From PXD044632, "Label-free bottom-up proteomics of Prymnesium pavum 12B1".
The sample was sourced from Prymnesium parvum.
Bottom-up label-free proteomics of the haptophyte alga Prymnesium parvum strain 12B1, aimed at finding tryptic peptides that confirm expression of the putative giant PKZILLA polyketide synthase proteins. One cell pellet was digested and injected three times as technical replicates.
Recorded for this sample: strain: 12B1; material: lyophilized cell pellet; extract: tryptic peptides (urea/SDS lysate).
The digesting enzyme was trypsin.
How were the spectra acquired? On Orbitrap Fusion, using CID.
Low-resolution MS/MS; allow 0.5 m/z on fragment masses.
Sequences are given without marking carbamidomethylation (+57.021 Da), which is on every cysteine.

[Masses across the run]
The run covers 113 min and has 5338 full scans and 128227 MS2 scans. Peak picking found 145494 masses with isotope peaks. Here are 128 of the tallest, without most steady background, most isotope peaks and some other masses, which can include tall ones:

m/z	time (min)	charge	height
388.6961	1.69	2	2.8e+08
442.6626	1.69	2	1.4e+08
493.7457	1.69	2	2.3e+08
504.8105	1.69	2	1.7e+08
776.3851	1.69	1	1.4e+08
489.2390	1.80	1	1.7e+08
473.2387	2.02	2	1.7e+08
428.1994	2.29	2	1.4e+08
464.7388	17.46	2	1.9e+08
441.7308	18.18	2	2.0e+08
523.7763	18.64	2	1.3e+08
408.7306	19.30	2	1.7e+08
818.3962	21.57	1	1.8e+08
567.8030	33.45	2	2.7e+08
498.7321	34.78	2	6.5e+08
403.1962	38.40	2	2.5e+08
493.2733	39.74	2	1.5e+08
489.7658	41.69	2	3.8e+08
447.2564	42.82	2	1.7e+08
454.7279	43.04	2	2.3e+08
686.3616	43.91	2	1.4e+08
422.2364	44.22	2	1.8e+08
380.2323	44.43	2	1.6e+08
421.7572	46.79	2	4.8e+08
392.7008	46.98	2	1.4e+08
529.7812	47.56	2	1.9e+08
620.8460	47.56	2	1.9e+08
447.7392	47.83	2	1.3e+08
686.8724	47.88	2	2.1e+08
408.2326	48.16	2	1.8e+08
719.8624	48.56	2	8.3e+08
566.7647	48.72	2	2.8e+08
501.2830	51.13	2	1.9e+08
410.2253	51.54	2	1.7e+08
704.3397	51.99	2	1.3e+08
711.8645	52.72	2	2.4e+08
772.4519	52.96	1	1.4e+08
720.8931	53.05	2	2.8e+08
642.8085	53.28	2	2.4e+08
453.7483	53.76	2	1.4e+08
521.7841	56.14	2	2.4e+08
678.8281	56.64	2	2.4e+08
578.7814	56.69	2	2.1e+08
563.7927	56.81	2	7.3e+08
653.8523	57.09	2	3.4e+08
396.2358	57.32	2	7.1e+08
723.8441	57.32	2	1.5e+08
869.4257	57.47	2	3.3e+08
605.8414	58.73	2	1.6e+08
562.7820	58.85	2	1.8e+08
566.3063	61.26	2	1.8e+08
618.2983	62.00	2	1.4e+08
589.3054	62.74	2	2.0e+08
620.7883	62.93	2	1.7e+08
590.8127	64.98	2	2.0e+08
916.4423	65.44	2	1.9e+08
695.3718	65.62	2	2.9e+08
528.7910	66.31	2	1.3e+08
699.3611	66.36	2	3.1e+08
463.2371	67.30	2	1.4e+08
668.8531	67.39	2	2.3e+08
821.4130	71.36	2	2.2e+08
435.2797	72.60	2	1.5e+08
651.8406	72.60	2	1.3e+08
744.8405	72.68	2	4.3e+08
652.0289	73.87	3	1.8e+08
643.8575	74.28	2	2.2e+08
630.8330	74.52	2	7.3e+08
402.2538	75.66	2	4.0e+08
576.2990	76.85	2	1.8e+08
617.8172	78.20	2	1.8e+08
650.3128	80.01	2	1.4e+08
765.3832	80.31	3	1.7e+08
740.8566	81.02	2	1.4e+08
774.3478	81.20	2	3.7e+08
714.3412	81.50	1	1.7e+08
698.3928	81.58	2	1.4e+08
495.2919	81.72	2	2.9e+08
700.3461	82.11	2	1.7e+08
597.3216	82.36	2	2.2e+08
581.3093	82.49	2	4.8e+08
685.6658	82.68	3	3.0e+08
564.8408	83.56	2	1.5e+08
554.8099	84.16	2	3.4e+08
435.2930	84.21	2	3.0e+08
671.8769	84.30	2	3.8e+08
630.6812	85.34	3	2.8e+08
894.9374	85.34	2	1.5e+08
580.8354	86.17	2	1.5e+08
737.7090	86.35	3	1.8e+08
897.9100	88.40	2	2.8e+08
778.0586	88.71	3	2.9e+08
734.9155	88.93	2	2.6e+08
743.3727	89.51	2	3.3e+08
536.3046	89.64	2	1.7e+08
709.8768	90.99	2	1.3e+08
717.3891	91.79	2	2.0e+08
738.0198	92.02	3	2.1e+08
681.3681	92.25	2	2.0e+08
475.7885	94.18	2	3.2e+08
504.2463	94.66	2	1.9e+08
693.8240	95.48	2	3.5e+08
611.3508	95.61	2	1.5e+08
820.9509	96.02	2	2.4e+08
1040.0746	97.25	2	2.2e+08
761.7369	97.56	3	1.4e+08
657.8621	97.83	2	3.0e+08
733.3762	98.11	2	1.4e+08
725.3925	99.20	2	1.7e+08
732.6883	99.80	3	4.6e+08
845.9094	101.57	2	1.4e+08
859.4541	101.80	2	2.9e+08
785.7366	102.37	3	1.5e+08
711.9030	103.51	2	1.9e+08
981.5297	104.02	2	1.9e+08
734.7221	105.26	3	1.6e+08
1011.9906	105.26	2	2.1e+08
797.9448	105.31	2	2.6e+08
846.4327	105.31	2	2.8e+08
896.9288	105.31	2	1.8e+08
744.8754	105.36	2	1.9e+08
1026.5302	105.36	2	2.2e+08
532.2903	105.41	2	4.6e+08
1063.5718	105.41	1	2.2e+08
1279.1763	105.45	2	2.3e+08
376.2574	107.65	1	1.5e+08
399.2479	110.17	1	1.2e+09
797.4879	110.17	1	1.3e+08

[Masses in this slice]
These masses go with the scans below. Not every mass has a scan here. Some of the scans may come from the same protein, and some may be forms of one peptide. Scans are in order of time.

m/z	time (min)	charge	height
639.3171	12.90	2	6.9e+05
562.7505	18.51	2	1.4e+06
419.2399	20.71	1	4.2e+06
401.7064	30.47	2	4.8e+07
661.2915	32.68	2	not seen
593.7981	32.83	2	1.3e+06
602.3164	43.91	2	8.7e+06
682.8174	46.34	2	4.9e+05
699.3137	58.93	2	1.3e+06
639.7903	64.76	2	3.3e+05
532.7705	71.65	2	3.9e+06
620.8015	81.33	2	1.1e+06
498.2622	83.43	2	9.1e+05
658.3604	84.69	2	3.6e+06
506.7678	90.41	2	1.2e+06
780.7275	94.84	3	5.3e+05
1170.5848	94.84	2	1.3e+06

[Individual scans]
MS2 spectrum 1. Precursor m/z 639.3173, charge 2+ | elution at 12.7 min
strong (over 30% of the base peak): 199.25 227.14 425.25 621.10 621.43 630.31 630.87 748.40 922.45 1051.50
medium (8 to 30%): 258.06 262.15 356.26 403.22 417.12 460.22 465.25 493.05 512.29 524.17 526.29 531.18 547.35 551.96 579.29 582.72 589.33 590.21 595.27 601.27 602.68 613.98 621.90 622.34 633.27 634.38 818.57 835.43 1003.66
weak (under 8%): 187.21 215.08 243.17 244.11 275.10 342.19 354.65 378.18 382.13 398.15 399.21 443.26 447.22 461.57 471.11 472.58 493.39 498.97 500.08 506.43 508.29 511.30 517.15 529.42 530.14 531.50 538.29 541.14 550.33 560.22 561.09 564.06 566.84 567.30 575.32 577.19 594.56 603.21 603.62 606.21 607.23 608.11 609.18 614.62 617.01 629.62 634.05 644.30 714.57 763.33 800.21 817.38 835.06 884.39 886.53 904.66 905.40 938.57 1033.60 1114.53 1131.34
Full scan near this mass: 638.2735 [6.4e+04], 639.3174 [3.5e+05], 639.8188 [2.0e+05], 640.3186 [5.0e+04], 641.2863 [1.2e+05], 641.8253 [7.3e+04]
Top candidate: ILESSNSSGQQK
Certainty: 99%
Source protein: SEC7 domain-containing protein (AB1Y20_019404, A0AB34JSI1)
Annotation: y3 403.22, y4 460.22, y5 547.35, y6 634.38, y7 748.40, y8 835.43, y9 922.45, y10 1051.50, y10^2 526.29, y11^2 582.72, b2 227.14, b3 356.26, b6 644.30, b8 818.57, y8-H2O 817.38, y9-NH3 905.40, b4-H2O 425.25, b5-H2O 512.29, b11-NH3 1114.53, a2 199.25, precursor-H2O^2 630.31

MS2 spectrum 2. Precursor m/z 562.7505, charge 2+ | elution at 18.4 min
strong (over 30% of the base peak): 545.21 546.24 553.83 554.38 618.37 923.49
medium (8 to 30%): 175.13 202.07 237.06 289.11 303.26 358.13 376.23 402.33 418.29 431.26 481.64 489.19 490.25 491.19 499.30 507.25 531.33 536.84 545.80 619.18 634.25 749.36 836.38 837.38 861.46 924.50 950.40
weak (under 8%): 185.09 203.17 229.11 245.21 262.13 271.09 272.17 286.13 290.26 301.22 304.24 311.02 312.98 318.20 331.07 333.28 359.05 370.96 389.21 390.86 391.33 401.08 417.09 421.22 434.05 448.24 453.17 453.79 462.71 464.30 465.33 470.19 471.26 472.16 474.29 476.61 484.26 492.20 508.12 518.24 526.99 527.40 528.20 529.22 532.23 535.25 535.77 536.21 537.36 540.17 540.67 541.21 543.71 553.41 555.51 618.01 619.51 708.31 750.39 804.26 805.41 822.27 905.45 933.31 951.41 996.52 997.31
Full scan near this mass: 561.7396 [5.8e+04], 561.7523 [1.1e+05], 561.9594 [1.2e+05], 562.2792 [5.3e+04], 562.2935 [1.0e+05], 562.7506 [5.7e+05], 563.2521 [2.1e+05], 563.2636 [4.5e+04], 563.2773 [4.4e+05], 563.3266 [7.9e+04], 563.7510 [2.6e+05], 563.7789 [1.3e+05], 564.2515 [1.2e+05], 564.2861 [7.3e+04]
Top candidate: SNSSMSEVQR
Certainty: 99%
Source protein: SEC7 domain-containing protein (AB1Y20_019404, A0AB34JSI1)
Annotation: y1 175.13, y2 303.26, y3 402.33, y4 531.33, y5 618.37, y6 749.36, y7 836.38, y8 923.49, b2 202.07, b3 289.11, b4 376.23, b5 507.25, b8 822.27, b9 950.40, y8-H2O 905.45, b2-NH3 185.09, b3-H2O 271.09, b3-NH3 272.17, b4-H2O 358.13, b5-H2O 489.19, b8-NH3 805.41, precursor-H2O^2 553.83, b5 isotope 508.12, y4 isotope 532.23, y5 isotope 619.18, y6 isotope 750.39, y7 isotope 837.38, y8 isotope 924.50, b9 isotope 951.41

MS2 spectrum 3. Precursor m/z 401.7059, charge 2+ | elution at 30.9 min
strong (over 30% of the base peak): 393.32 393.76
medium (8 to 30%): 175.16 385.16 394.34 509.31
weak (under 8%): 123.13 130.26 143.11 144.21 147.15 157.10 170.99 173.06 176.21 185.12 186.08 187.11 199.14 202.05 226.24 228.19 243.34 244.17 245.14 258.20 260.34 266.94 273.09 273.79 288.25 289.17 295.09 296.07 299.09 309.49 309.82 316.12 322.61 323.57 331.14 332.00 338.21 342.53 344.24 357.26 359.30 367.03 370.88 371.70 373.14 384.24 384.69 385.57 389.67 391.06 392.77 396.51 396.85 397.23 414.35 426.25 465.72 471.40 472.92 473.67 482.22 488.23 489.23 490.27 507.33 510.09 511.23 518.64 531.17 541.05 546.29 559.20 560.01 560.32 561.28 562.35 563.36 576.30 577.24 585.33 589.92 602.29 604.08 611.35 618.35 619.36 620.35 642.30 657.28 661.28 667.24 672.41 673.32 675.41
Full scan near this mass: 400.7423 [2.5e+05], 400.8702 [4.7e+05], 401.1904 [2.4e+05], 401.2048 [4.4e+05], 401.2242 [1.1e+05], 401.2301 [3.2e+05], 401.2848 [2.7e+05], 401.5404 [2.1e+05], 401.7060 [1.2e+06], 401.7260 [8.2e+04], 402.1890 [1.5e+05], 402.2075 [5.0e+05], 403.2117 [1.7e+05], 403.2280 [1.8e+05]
Top candidate: not identified

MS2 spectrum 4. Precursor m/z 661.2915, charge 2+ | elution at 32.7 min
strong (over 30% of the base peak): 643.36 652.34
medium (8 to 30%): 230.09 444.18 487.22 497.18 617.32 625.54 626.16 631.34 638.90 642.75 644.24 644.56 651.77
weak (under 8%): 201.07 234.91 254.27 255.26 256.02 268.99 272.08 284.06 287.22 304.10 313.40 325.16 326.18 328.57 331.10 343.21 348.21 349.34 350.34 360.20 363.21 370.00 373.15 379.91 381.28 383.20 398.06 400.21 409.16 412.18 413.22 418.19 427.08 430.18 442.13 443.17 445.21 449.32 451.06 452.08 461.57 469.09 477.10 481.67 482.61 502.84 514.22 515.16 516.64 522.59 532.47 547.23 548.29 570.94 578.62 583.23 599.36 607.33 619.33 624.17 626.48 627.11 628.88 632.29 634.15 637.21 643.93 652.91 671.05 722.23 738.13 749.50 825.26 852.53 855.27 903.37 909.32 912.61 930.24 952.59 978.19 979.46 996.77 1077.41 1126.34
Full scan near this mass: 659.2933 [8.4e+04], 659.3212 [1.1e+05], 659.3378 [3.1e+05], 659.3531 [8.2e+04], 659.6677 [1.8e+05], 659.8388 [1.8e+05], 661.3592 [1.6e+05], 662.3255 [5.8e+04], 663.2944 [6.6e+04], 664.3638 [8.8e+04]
Top candidate: no confident match

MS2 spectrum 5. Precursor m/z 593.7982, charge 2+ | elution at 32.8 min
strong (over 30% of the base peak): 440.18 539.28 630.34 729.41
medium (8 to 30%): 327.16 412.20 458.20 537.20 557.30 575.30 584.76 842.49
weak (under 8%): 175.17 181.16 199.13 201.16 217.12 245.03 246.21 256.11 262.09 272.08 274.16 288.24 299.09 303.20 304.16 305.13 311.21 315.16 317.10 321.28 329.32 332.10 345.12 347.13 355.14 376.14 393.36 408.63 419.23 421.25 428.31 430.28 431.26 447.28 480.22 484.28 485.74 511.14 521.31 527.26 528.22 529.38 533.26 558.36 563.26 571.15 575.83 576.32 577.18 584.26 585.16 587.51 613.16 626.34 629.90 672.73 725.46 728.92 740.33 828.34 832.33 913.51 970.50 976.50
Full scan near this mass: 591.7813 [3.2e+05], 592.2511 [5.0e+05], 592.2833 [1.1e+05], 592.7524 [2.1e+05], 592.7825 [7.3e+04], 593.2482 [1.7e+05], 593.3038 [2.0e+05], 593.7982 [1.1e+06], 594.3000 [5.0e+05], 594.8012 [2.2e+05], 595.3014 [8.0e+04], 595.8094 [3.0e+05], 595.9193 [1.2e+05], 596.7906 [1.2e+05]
Top candidate: ESGAIVPADEAK
Certainty: 99%
Source protein: SEC7 domain-containing protein (AB1Y20_019404, A0AB34JSI1)
Annotation: y5 533.26, y6 630.34, y7 729.41, y8 842.49, y10 970.50, y10^2 485.74, b4 345.12, b5 458.20, b6 557.30, b4-H2O 327.16, b5-H2O 440.18, b6-H2O 539.28, a5 430.28, precursor-H2O^2 584.76, b6 isotope 558.36

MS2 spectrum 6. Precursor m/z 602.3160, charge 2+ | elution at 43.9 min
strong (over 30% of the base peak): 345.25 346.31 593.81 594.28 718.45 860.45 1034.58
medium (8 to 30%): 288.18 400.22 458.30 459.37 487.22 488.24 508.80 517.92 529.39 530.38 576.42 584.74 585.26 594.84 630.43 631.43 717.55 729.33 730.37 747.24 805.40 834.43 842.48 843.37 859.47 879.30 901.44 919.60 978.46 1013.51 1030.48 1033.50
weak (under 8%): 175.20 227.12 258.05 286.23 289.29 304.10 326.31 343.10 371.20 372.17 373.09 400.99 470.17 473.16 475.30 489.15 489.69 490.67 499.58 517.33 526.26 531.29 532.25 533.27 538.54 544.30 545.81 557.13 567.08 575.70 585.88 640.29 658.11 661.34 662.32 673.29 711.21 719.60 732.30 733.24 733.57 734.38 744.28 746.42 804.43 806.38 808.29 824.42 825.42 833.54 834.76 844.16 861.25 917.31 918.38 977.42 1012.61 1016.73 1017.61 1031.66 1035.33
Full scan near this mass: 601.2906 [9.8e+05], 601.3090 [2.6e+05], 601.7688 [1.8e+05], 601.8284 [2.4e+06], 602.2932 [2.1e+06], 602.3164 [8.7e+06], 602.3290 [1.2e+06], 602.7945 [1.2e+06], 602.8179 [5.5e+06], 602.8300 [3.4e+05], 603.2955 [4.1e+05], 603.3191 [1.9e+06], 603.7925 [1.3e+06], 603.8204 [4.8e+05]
Top candidate: AVDNSSTAIGIR
Certainty: 99%
Source protein: Proteasome subunit alpha type (AB1Y20_018572, A0AB34JSD9)
Annotation: y1 175.20, y2 288.18, y3 345.25, y4 458.30, y5 529.39, y6 630.43, y7 717.55, y8 804.43, y10 1033.50, b3 286.23, b4 400.22, b5 487.22, b8 746.42, b9 859.47, b5-NH3 470.17, b8-NH3 729.33, b9-NH3 842.48, precursor-H2O^2 593.81, precursor-NH3^2 594.28

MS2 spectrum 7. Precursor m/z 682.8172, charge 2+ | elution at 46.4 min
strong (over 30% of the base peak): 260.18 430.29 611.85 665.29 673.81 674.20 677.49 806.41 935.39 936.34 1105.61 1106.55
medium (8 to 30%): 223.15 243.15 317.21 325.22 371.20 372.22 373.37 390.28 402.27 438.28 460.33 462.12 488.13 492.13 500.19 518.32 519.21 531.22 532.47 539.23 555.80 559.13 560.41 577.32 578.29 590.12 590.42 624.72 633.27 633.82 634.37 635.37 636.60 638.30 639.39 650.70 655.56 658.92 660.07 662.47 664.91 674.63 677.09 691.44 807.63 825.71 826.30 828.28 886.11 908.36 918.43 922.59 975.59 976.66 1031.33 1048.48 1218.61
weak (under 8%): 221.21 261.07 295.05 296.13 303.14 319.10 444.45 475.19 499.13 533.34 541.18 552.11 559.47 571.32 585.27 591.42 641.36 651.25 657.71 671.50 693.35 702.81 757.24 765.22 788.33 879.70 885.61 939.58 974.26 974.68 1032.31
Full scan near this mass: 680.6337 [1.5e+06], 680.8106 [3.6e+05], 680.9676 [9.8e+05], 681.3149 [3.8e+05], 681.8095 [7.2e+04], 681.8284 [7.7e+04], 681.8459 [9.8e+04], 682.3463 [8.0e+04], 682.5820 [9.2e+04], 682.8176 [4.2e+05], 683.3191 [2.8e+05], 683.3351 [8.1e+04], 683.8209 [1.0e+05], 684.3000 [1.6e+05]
Top candidate: VCGLEESAEATAK
Certainty: 99%
Source protein: SEC7 domain-containing protein (AB1Y20_019404, A0AB34JSI1)
Annotation: y3 319.10, y4 390.28, y5 519.21, y6 590.42, y7 677.49, y8 806.41, y9 935.39, y10 1048.48, y11 1105.61, b2 260.18, b3 317.21, b4 430.29, b5 559.13, b9 975.59, b12 1218.61, y8-H2O 788.33, y9-NH3 918.43, b5-H2O 541.18, b7-H2O 757.24, a4 402.27, precursor-H2O^2 674.20, y9 isotope 936.34, b9 isotope 976.66, y11 isotope 1106.55

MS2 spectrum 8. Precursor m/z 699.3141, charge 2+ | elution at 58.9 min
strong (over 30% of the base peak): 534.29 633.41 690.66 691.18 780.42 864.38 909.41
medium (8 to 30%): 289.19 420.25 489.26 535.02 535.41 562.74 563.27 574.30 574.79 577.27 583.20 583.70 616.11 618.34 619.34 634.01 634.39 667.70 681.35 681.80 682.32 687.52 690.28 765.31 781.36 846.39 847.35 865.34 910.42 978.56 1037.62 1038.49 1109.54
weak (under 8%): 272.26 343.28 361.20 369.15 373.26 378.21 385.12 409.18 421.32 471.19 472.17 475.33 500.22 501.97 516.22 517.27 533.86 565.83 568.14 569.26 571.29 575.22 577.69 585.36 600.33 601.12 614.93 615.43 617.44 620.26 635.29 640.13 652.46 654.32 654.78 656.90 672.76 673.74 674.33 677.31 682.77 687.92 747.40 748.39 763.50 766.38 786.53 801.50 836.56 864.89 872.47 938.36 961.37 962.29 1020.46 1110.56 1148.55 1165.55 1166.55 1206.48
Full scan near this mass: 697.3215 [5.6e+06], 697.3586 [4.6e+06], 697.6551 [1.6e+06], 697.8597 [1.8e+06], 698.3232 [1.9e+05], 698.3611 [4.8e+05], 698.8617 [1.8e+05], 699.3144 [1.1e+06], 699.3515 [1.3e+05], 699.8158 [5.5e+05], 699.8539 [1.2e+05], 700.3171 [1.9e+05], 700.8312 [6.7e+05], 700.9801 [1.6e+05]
Top candidate: MTQQEFVNMNR
Certainty: 99%
Source protein: SEC7 domain-containing protein (AB1Y20_019404, A0AB34JSI1)
Annotation: y2 289.19, y3 420.25, y4 534.29, y5 633.41, y6 780.42, y7 909.41, y8 1037.62, y9 1165.55, y10^2 634.01, b3 361.20, b4 489.26, b5 618.34, b6 765.31, b7 864.38, b8 978.56, b9 1109.54, y2-NH3 272.26, y4-NH3 517.27, y8-NH3 1020.46, y9-NH3 1148.55, b3-H2O 343.28, b4-H2O 471.19, b4-NH3 472.17, b5-H2O 600.33, b6-H2O 747.40, b6-NH3 748.39, b7-H2O 846.39, b7-NH3 847.35, b8-NH3 961.37, b10-NH3 1206.48, precursor-H2O^2 690.66, precursor-NH3^2 691.18, y3 isotope 421.32, b5 isotope 619.34, b6 isotope 766.38, y6 isotope 781.36, y7 isotope 910.42, y8 isotope 1038.49, b9 isotope 1110.56, y9 isotope 1166.55

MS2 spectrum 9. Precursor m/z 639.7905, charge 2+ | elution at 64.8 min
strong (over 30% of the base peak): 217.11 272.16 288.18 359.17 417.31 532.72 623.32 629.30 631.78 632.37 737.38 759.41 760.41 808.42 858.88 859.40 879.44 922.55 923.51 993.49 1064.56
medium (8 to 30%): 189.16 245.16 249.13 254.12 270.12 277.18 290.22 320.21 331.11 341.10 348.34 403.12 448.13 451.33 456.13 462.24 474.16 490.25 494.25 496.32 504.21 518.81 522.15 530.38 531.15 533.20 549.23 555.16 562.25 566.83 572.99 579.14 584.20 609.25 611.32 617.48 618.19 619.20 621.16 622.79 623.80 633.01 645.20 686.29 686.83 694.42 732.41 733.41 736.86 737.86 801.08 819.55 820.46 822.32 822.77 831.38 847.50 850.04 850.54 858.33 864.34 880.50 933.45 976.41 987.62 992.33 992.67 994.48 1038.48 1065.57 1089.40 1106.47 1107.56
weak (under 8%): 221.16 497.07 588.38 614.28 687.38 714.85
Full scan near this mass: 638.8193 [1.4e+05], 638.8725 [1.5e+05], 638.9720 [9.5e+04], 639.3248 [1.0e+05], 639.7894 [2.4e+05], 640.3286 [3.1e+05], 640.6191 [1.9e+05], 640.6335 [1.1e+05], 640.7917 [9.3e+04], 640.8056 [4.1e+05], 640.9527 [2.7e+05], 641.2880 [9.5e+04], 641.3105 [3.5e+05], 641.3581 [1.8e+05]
Top candidate: not identified

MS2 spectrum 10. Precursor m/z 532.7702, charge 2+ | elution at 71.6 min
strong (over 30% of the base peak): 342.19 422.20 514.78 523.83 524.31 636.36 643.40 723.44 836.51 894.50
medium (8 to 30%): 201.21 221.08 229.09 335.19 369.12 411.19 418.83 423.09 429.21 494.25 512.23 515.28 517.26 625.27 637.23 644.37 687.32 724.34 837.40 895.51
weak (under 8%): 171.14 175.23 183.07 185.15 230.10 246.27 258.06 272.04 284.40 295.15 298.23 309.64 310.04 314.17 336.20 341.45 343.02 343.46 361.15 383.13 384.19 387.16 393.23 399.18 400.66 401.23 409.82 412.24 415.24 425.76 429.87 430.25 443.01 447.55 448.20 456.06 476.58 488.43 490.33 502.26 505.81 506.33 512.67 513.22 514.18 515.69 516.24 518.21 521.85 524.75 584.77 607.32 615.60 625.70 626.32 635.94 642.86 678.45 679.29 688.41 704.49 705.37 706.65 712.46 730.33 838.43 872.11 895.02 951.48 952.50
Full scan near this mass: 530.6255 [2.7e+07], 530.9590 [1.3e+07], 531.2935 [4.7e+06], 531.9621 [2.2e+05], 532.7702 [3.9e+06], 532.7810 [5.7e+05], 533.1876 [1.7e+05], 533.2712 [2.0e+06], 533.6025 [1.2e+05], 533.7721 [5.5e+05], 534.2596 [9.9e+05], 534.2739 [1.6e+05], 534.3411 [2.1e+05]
Top candidate: LDLSTLSCR
Certainty: 99%
Source protein: Proteasome subunit alpha type (AB1Y20_018572, A0AB34JSD9)
Annotation: y1 175.23, y2 335.19, y3 422.20, y5 636.36, y6 723.44, y7 836.51, y7^2 418.83, y8 951.48, b2 229.09, b3 342.19, b4 429.21, b6 643.40, b7 730.33, y4-H2O 517.26, y6-H2O 705.37, b4-H2O 411.19, b5-H2O 512.23, b7-H2O 712.46, a2 201.21, a3 314.17, precursor-H2O^2 523.83, b4-H2O isotope 412.24, y3 isotope 423.09, y5 isotope 637.23, b6 isotope 644.37, y6 isotope 724.34, y7 isotope 837.40, y8 isotope 952.50

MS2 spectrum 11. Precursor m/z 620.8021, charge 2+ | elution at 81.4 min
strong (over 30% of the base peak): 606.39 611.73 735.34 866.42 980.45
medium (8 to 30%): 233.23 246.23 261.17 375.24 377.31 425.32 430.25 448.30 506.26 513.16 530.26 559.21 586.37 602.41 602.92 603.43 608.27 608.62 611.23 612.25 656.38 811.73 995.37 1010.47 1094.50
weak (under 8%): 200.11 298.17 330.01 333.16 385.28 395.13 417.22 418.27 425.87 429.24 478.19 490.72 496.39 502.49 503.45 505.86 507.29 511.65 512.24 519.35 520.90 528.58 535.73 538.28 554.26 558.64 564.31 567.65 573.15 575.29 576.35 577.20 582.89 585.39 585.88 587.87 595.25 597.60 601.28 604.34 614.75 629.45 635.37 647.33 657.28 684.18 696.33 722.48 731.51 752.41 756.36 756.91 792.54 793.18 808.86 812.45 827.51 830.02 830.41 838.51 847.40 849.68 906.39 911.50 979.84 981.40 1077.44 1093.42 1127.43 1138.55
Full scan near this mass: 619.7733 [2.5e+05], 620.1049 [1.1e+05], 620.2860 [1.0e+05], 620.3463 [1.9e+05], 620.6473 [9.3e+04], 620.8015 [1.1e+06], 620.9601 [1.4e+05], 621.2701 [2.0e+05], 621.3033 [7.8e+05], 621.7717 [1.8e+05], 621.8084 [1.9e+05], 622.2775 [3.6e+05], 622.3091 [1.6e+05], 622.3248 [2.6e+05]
Top candidate: LFNMESAAMVK
Certainty: 99%
Source protein: SEC7 domain-containing protein (AB1Y20_019404, A0AB34JSI1)
Annotation: y2 246.23, y3 377.31, y4 448.30, y5 519.35, y6 606.39, y7 735.34, y8 866.42, y9 980.45, b2 261.17, b3 375.24, b4 506.26, b5 635.37, b6 722.48, b9 995.37, b10 1094.50, y4-H2O 430.25, b8-NH3 847.40, b10-NH3 1077.44, a2 233.23, a4 478.19, precursor-H2O^2 611.73, b4 isotope 507.29, y9 isotope 981.40

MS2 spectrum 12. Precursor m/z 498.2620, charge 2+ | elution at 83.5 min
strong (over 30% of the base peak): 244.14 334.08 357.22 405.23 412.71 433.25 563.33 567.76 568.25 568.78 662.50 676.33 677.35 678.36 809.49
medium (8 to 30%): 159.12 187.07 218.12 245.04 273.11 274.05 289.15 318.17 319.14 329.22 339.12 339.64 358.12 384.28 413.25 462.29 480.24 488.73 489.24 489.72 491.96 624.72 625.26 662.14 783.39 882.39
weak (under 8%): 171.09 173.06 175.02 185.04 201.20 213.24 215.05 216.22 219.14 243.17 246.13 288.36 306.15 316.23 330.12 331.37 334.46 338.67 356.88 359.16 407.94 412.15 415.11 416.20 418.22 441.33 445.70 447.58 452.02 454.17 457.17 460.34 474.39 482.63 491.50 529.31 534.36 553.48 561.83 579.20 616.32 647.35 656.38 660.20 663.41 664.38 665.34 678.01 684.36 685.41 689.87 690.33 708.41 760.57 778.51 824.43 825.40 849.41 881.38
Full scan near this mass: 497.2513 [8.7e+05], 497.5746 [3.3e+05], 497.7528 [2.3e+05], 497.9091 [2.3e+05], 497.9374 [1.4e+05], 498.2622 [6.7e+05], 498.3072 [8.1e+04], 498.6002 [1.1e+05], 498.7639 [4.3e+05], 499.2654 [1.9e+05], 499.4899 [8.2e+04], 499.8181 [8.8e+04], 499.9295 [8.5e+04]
Top candidate: DAFVTMLAK
Certainty: 99%
Source protein: SEC7 domain-containing protein (AB1Y20_019404, A0AB34JSI1)
Annotation: y2 218.12, y4 462.29, y5 563.33, y6 662.50, y7 809.49, y7^2 405.23, b2 187.07, b3 334.08, b4 433.25, b5 534.36, b6 665.34, b7 778.51, b8 849.41, b3-H2O 316.23, b6-H2O 647.35, a2 159.12, a3 306.15, precursor-H2O^2 489.24, y6 isotope 663.41

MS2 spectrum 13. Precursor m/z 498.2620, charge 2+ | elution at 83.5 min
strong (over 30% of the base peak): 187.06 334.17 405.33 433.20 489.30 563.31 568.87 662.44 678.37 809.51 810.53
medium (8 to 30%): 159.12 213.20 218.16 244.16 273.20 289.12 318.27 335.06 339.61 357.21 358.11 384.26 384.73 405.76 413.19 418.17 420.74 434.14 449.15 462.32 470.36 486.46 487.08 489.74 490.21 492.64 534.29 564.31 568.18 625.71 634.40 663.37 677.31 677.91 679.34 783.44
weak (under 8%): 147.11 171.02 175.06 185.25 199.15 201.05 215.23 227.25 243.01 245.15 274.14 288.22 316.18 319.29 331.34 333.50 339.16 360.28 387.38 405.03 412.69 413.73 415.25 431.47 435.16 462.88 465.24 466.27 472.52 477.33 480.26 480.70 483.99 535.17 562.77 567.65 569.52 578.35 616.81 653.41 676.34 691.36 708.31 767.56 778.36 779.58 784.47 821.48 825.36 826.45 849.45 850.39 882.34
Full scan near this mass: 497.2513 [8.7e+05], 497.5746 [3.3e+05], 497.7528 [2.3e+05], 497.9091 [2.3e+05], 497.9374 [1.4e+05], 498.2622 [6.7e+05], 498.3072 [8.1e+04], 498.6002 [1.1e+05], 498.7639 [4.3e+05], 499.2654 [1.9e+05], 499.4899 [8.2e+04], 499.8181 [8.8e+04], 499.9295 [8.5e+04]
Same precursor as scan 12 and at about the same time. The peaks in common include scan 12's b7, b8, y2, y4, y5, y6, y7 and y7^2.
Top candidate: DAFVTMLAK
Certainty: 99%
Source protein: SEC7 domain-containing protein (AB1Y20_019404, A0AB34JSI1)
Annotation: y1 147.11, y2 218.16, y3 331.34, y4 462.32, y5 563.31, y6 662.44, y7 809.51, y7^2 405.33, b2 187.06, b3 334.17, b4 433.20, b5 534.29, b7 778.36, b8 849.45, b3-H2O 316.18, b4-H2O 415.25, a2 159.12, a8 821.48, precursor-H2O^2 489.30, b4 isotope 434.14, b5 isotope 535.17, y5 isotope 564.31, y6 isotope 663.37, y7 isotope 810.53

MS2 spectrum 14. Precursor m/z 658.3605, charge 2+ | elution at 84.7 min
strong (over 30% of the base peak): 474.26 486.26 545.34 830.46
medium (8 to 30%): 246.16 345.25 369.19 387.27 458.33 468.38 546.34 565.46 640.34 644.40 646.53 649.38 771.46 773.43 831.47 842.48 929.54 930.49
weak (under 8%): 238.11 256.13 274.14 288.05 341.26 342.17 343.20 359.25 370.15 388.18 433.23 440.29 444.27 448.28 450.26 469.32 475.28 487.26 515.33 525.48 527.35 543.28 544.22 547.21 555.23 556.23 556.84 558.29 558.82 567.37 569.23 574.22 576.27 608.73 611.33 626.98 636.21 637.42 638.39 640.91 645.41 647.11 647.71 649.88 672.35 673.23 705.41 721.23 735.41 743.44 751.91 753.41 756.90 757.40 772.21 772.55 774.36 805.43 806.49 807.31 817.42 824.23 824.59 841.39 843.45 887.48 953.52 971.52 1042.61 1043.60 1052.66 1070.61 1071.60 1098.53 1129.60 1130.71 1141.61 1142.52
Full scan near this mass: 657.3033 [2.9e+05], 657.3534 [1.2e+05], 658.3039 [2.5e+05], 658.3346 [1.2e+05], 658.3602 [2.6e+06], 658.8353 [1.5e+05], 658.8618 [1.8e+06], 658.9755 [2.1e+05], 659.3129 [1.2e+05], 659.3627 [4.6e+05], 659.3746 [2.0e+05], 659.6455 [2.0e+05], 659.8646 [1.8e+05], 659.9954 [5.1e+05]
Top candidate: VSSLVGEVAEVAR
Certainty: 99%
Source protein: Uncharacterized protein (AB1Y20_000377, A0AB34K664)
Annotation: y3 345.25, y4 474.26, y5 545.34, y6 644.40, y7 773.43, y8 830.46, y9 929.54, y11 1129.60, y11^2 565.46, b3 274.14, b4 387.27, b5 486.26, b6 543.28, b7 672.35, b8 771.46, b9 842.48, b10 971.52, b11 1070.61, b12 1141.61, b3-H2O 256.13, b4-H2O 369.19, b5-H2O 468.38, b8-H2O 753.41, b10-H2O 953.52, b11-H2O 1052.66, a4 359.25, a5 458.33, a6 515.33, a8 743.44, y2 or a3 246.16, precursor-H2O^2 649.38, b4-H2O isotope 370.15, b4 isotope 388.18, y4 isotope 475.28, b5 isotope 487.26, b6 isotope 544.22, y5 isotope 546.34, y6 isotope 645.41, b7 isotope 673.23, y7 isotope 774.36, y8 isotope 831.47, b9 isotope 843.45, y9 isotope 930.49, b11 isotope 1071.60, y11 isotope 1130.71, b12 isotope 1142.52

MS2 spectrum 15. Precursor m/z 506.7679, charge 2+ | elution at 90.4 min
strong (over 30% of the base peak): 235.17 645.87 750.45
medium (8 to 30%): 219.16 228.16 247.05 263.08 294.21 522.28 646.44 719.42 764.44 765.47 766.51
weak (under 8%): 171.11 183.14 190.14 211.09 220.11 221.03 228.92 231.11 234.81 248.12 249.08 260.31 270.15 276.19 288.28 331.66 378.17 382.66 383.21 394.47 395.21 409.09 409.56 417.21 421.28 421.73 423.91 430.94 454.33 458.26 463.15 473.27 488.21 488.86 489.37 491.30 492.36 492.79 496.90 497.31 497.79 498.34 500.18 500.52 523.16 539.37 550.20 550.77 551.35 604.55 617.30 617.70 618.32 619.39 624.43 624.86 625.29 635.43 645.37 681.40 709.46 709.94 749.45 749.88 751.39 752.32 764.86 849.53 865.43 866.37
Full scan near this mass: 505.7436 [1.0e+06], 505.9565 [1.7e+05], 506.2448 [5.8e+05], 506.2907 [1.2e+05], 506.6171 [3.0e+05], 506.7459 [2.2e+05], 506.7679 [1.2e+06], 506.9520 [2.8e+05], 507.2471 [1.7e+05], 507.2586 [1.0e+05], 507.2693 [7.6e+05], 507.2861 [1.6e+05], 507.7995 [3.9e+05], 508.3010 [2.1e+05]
Top candidate: YVDLIDFK
Certainty: 99%
Source protein: SEC7 domain-containing protein (AB1Y20_019404, A0AB34JSI1)
Annotation: y2 294.21, y3 409.09, y4 522.28, y5 635.43, y6 750.45, y7 849.53, b2 263.08, b3 378.17, b4 491.30, b6 719.42, y5-H2O 617.30, y5-NH3 618.32, a2 235.17, precursor-H2O^2 497.79, b4 isotope 492.36, y4 isotope 523.16, y5-NH3 isotope 619.39, y6 isotope 751.39

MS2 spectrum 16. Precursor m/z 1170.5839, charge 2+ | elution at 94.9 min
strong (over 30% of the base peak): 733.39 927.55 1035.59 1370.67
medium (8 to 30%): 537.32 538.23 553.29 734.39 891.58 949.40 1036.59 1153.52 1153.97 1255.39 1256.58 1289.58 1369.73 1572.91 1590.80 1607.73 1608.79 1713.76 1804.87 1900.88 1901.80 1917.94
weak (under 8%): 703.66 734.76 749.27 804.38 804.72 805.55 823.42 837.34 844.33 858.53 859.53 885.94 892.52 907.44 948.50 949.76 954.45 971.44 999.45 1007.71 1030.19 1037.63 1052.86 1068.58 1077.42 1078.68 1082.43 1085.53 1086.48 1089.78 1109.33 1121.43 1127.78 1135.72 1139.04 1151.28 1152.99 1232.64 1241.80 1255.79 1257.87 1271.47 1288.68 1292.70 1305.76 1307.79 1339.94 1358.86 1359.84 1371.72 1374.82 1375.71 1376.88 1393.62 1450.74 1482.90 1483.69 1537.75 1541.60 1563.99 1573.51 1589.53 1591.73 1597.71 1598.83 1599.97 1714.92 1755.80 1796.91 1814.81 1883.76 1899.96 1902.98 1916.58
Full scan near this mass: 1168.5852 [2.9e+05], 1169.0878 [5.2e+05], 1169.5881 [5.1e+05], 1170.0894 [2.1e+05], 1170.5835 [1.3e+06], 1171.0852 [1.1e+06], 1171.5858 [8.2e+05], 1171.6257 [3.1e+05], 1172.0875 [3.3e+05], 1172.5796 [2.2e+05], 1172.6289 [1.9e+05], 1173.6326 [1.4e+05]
Top candidate: INVLSTDDINGYSGSAPVLYNK
Certainty: 99%
Source protein: Uncharacterized protein (AB1Y20_000377, A0AB34K664)
Annotation: y4 537.32, y6 733.39, y7 804.38, y8 891.58, y9 948.50, y10 1035.59, y13 1369.73, y14 1482.90, y15 1597.71, y17^2 907.44, y18 1900.88, b8 858.53, b9 971.44, b10 1085.53, b12 1305.76, b16 1607.73, y17-NH3 1796.91, b9-NH3 954.45, b10-NH3 1068.58, b12-NH3 1288.68, b13-NH3 1375.71, b16-NH3 1590.80, b19-NH3 1899.96, y6 isotope 734.39, y8 isotope 892.52, y10 isotope 1036.59, b13-NH3 isotope 1376.88, b16-NH3 isotope 1591.73, y15 isotope 1598.83

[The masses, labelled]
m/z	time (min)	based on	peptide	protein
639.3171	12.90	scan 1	ILESSNSSGQQK	SEC7 domain-containing protein (A0AB34JSI1)
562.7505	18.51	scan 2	SNSSMSEVQR	SEC7 domain-containing protein (A0AB34JSI1)
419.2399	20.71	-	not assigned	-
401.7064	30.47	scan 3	not assigned	-
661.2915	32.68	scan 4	not assigned	-
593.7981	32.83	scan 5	ESGAIVPADEAK	SEC7 domain-containing protein (A0AB34JSI1)
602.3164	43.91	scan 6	AVDNSSTAIGIR	Proteasome subunit alpha type (A0AB34JSD9)
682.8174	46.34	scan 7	VCGLEESAEATAK	SEC7 domain-containing protein (A0AB34JSI1)
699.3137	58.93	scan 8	MTQQEFVNMNR	SEC7 domain-containing protein (A0AB34JSI1)
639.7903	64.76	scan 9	not assigned	-
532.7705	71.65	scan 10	LDLSTLSCR	Proteasome subunit alpha type (A0AB34JSD9)
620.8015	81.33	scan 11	LFNMESAAMVK	SEC7 domain-containing protein (A0AB34JSI1)
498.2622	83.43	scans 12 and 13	DAFVTMLAK	SEC7 domain-containing protein (A0AB34JSI1)
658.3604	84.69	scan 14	VSSLVGEVAEVAR	Uncharacterized protein (A0AB34K664)
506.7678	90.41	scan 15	YVDLIDFK	SEC7 domain-containing protein (A0AB34JSI1)
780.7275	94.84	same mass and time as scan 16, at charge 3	INVLSTDDINGYSGSAPVLYNK	Uncharacterized protein (A0AB34K664)
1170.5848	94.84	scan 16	INVLSTDDINGYSGSAPVLYNK	Uncharacterized protein (A0AB34K664)

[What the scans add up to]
- Scans 1, 2, 5, 7, 8, 11, 12, 13 and 15: 8 peptides of SEC7 domain-containing protein (AB1Y20_019404, A0AB34JSI1). These scans cover residues 255-264, 377-388, 509-520, 554-566, 597-604, 676-686, 735-745 and 825-833 of its 1654 residues.
- Scans 6 and 10: 2 peptides of Proteasome subunit alpha type (AB1Y20_018572, A0AB34JSD9). These scans cover residues 30-41 and 179-187 of its 248 residues.
- Scans 14 and 16: 2 peptides of Uncharacterized protein (AB1Y20_000377, A0AB34K664). These scans cover residues 91-103 and 204-225 of its 231 residues.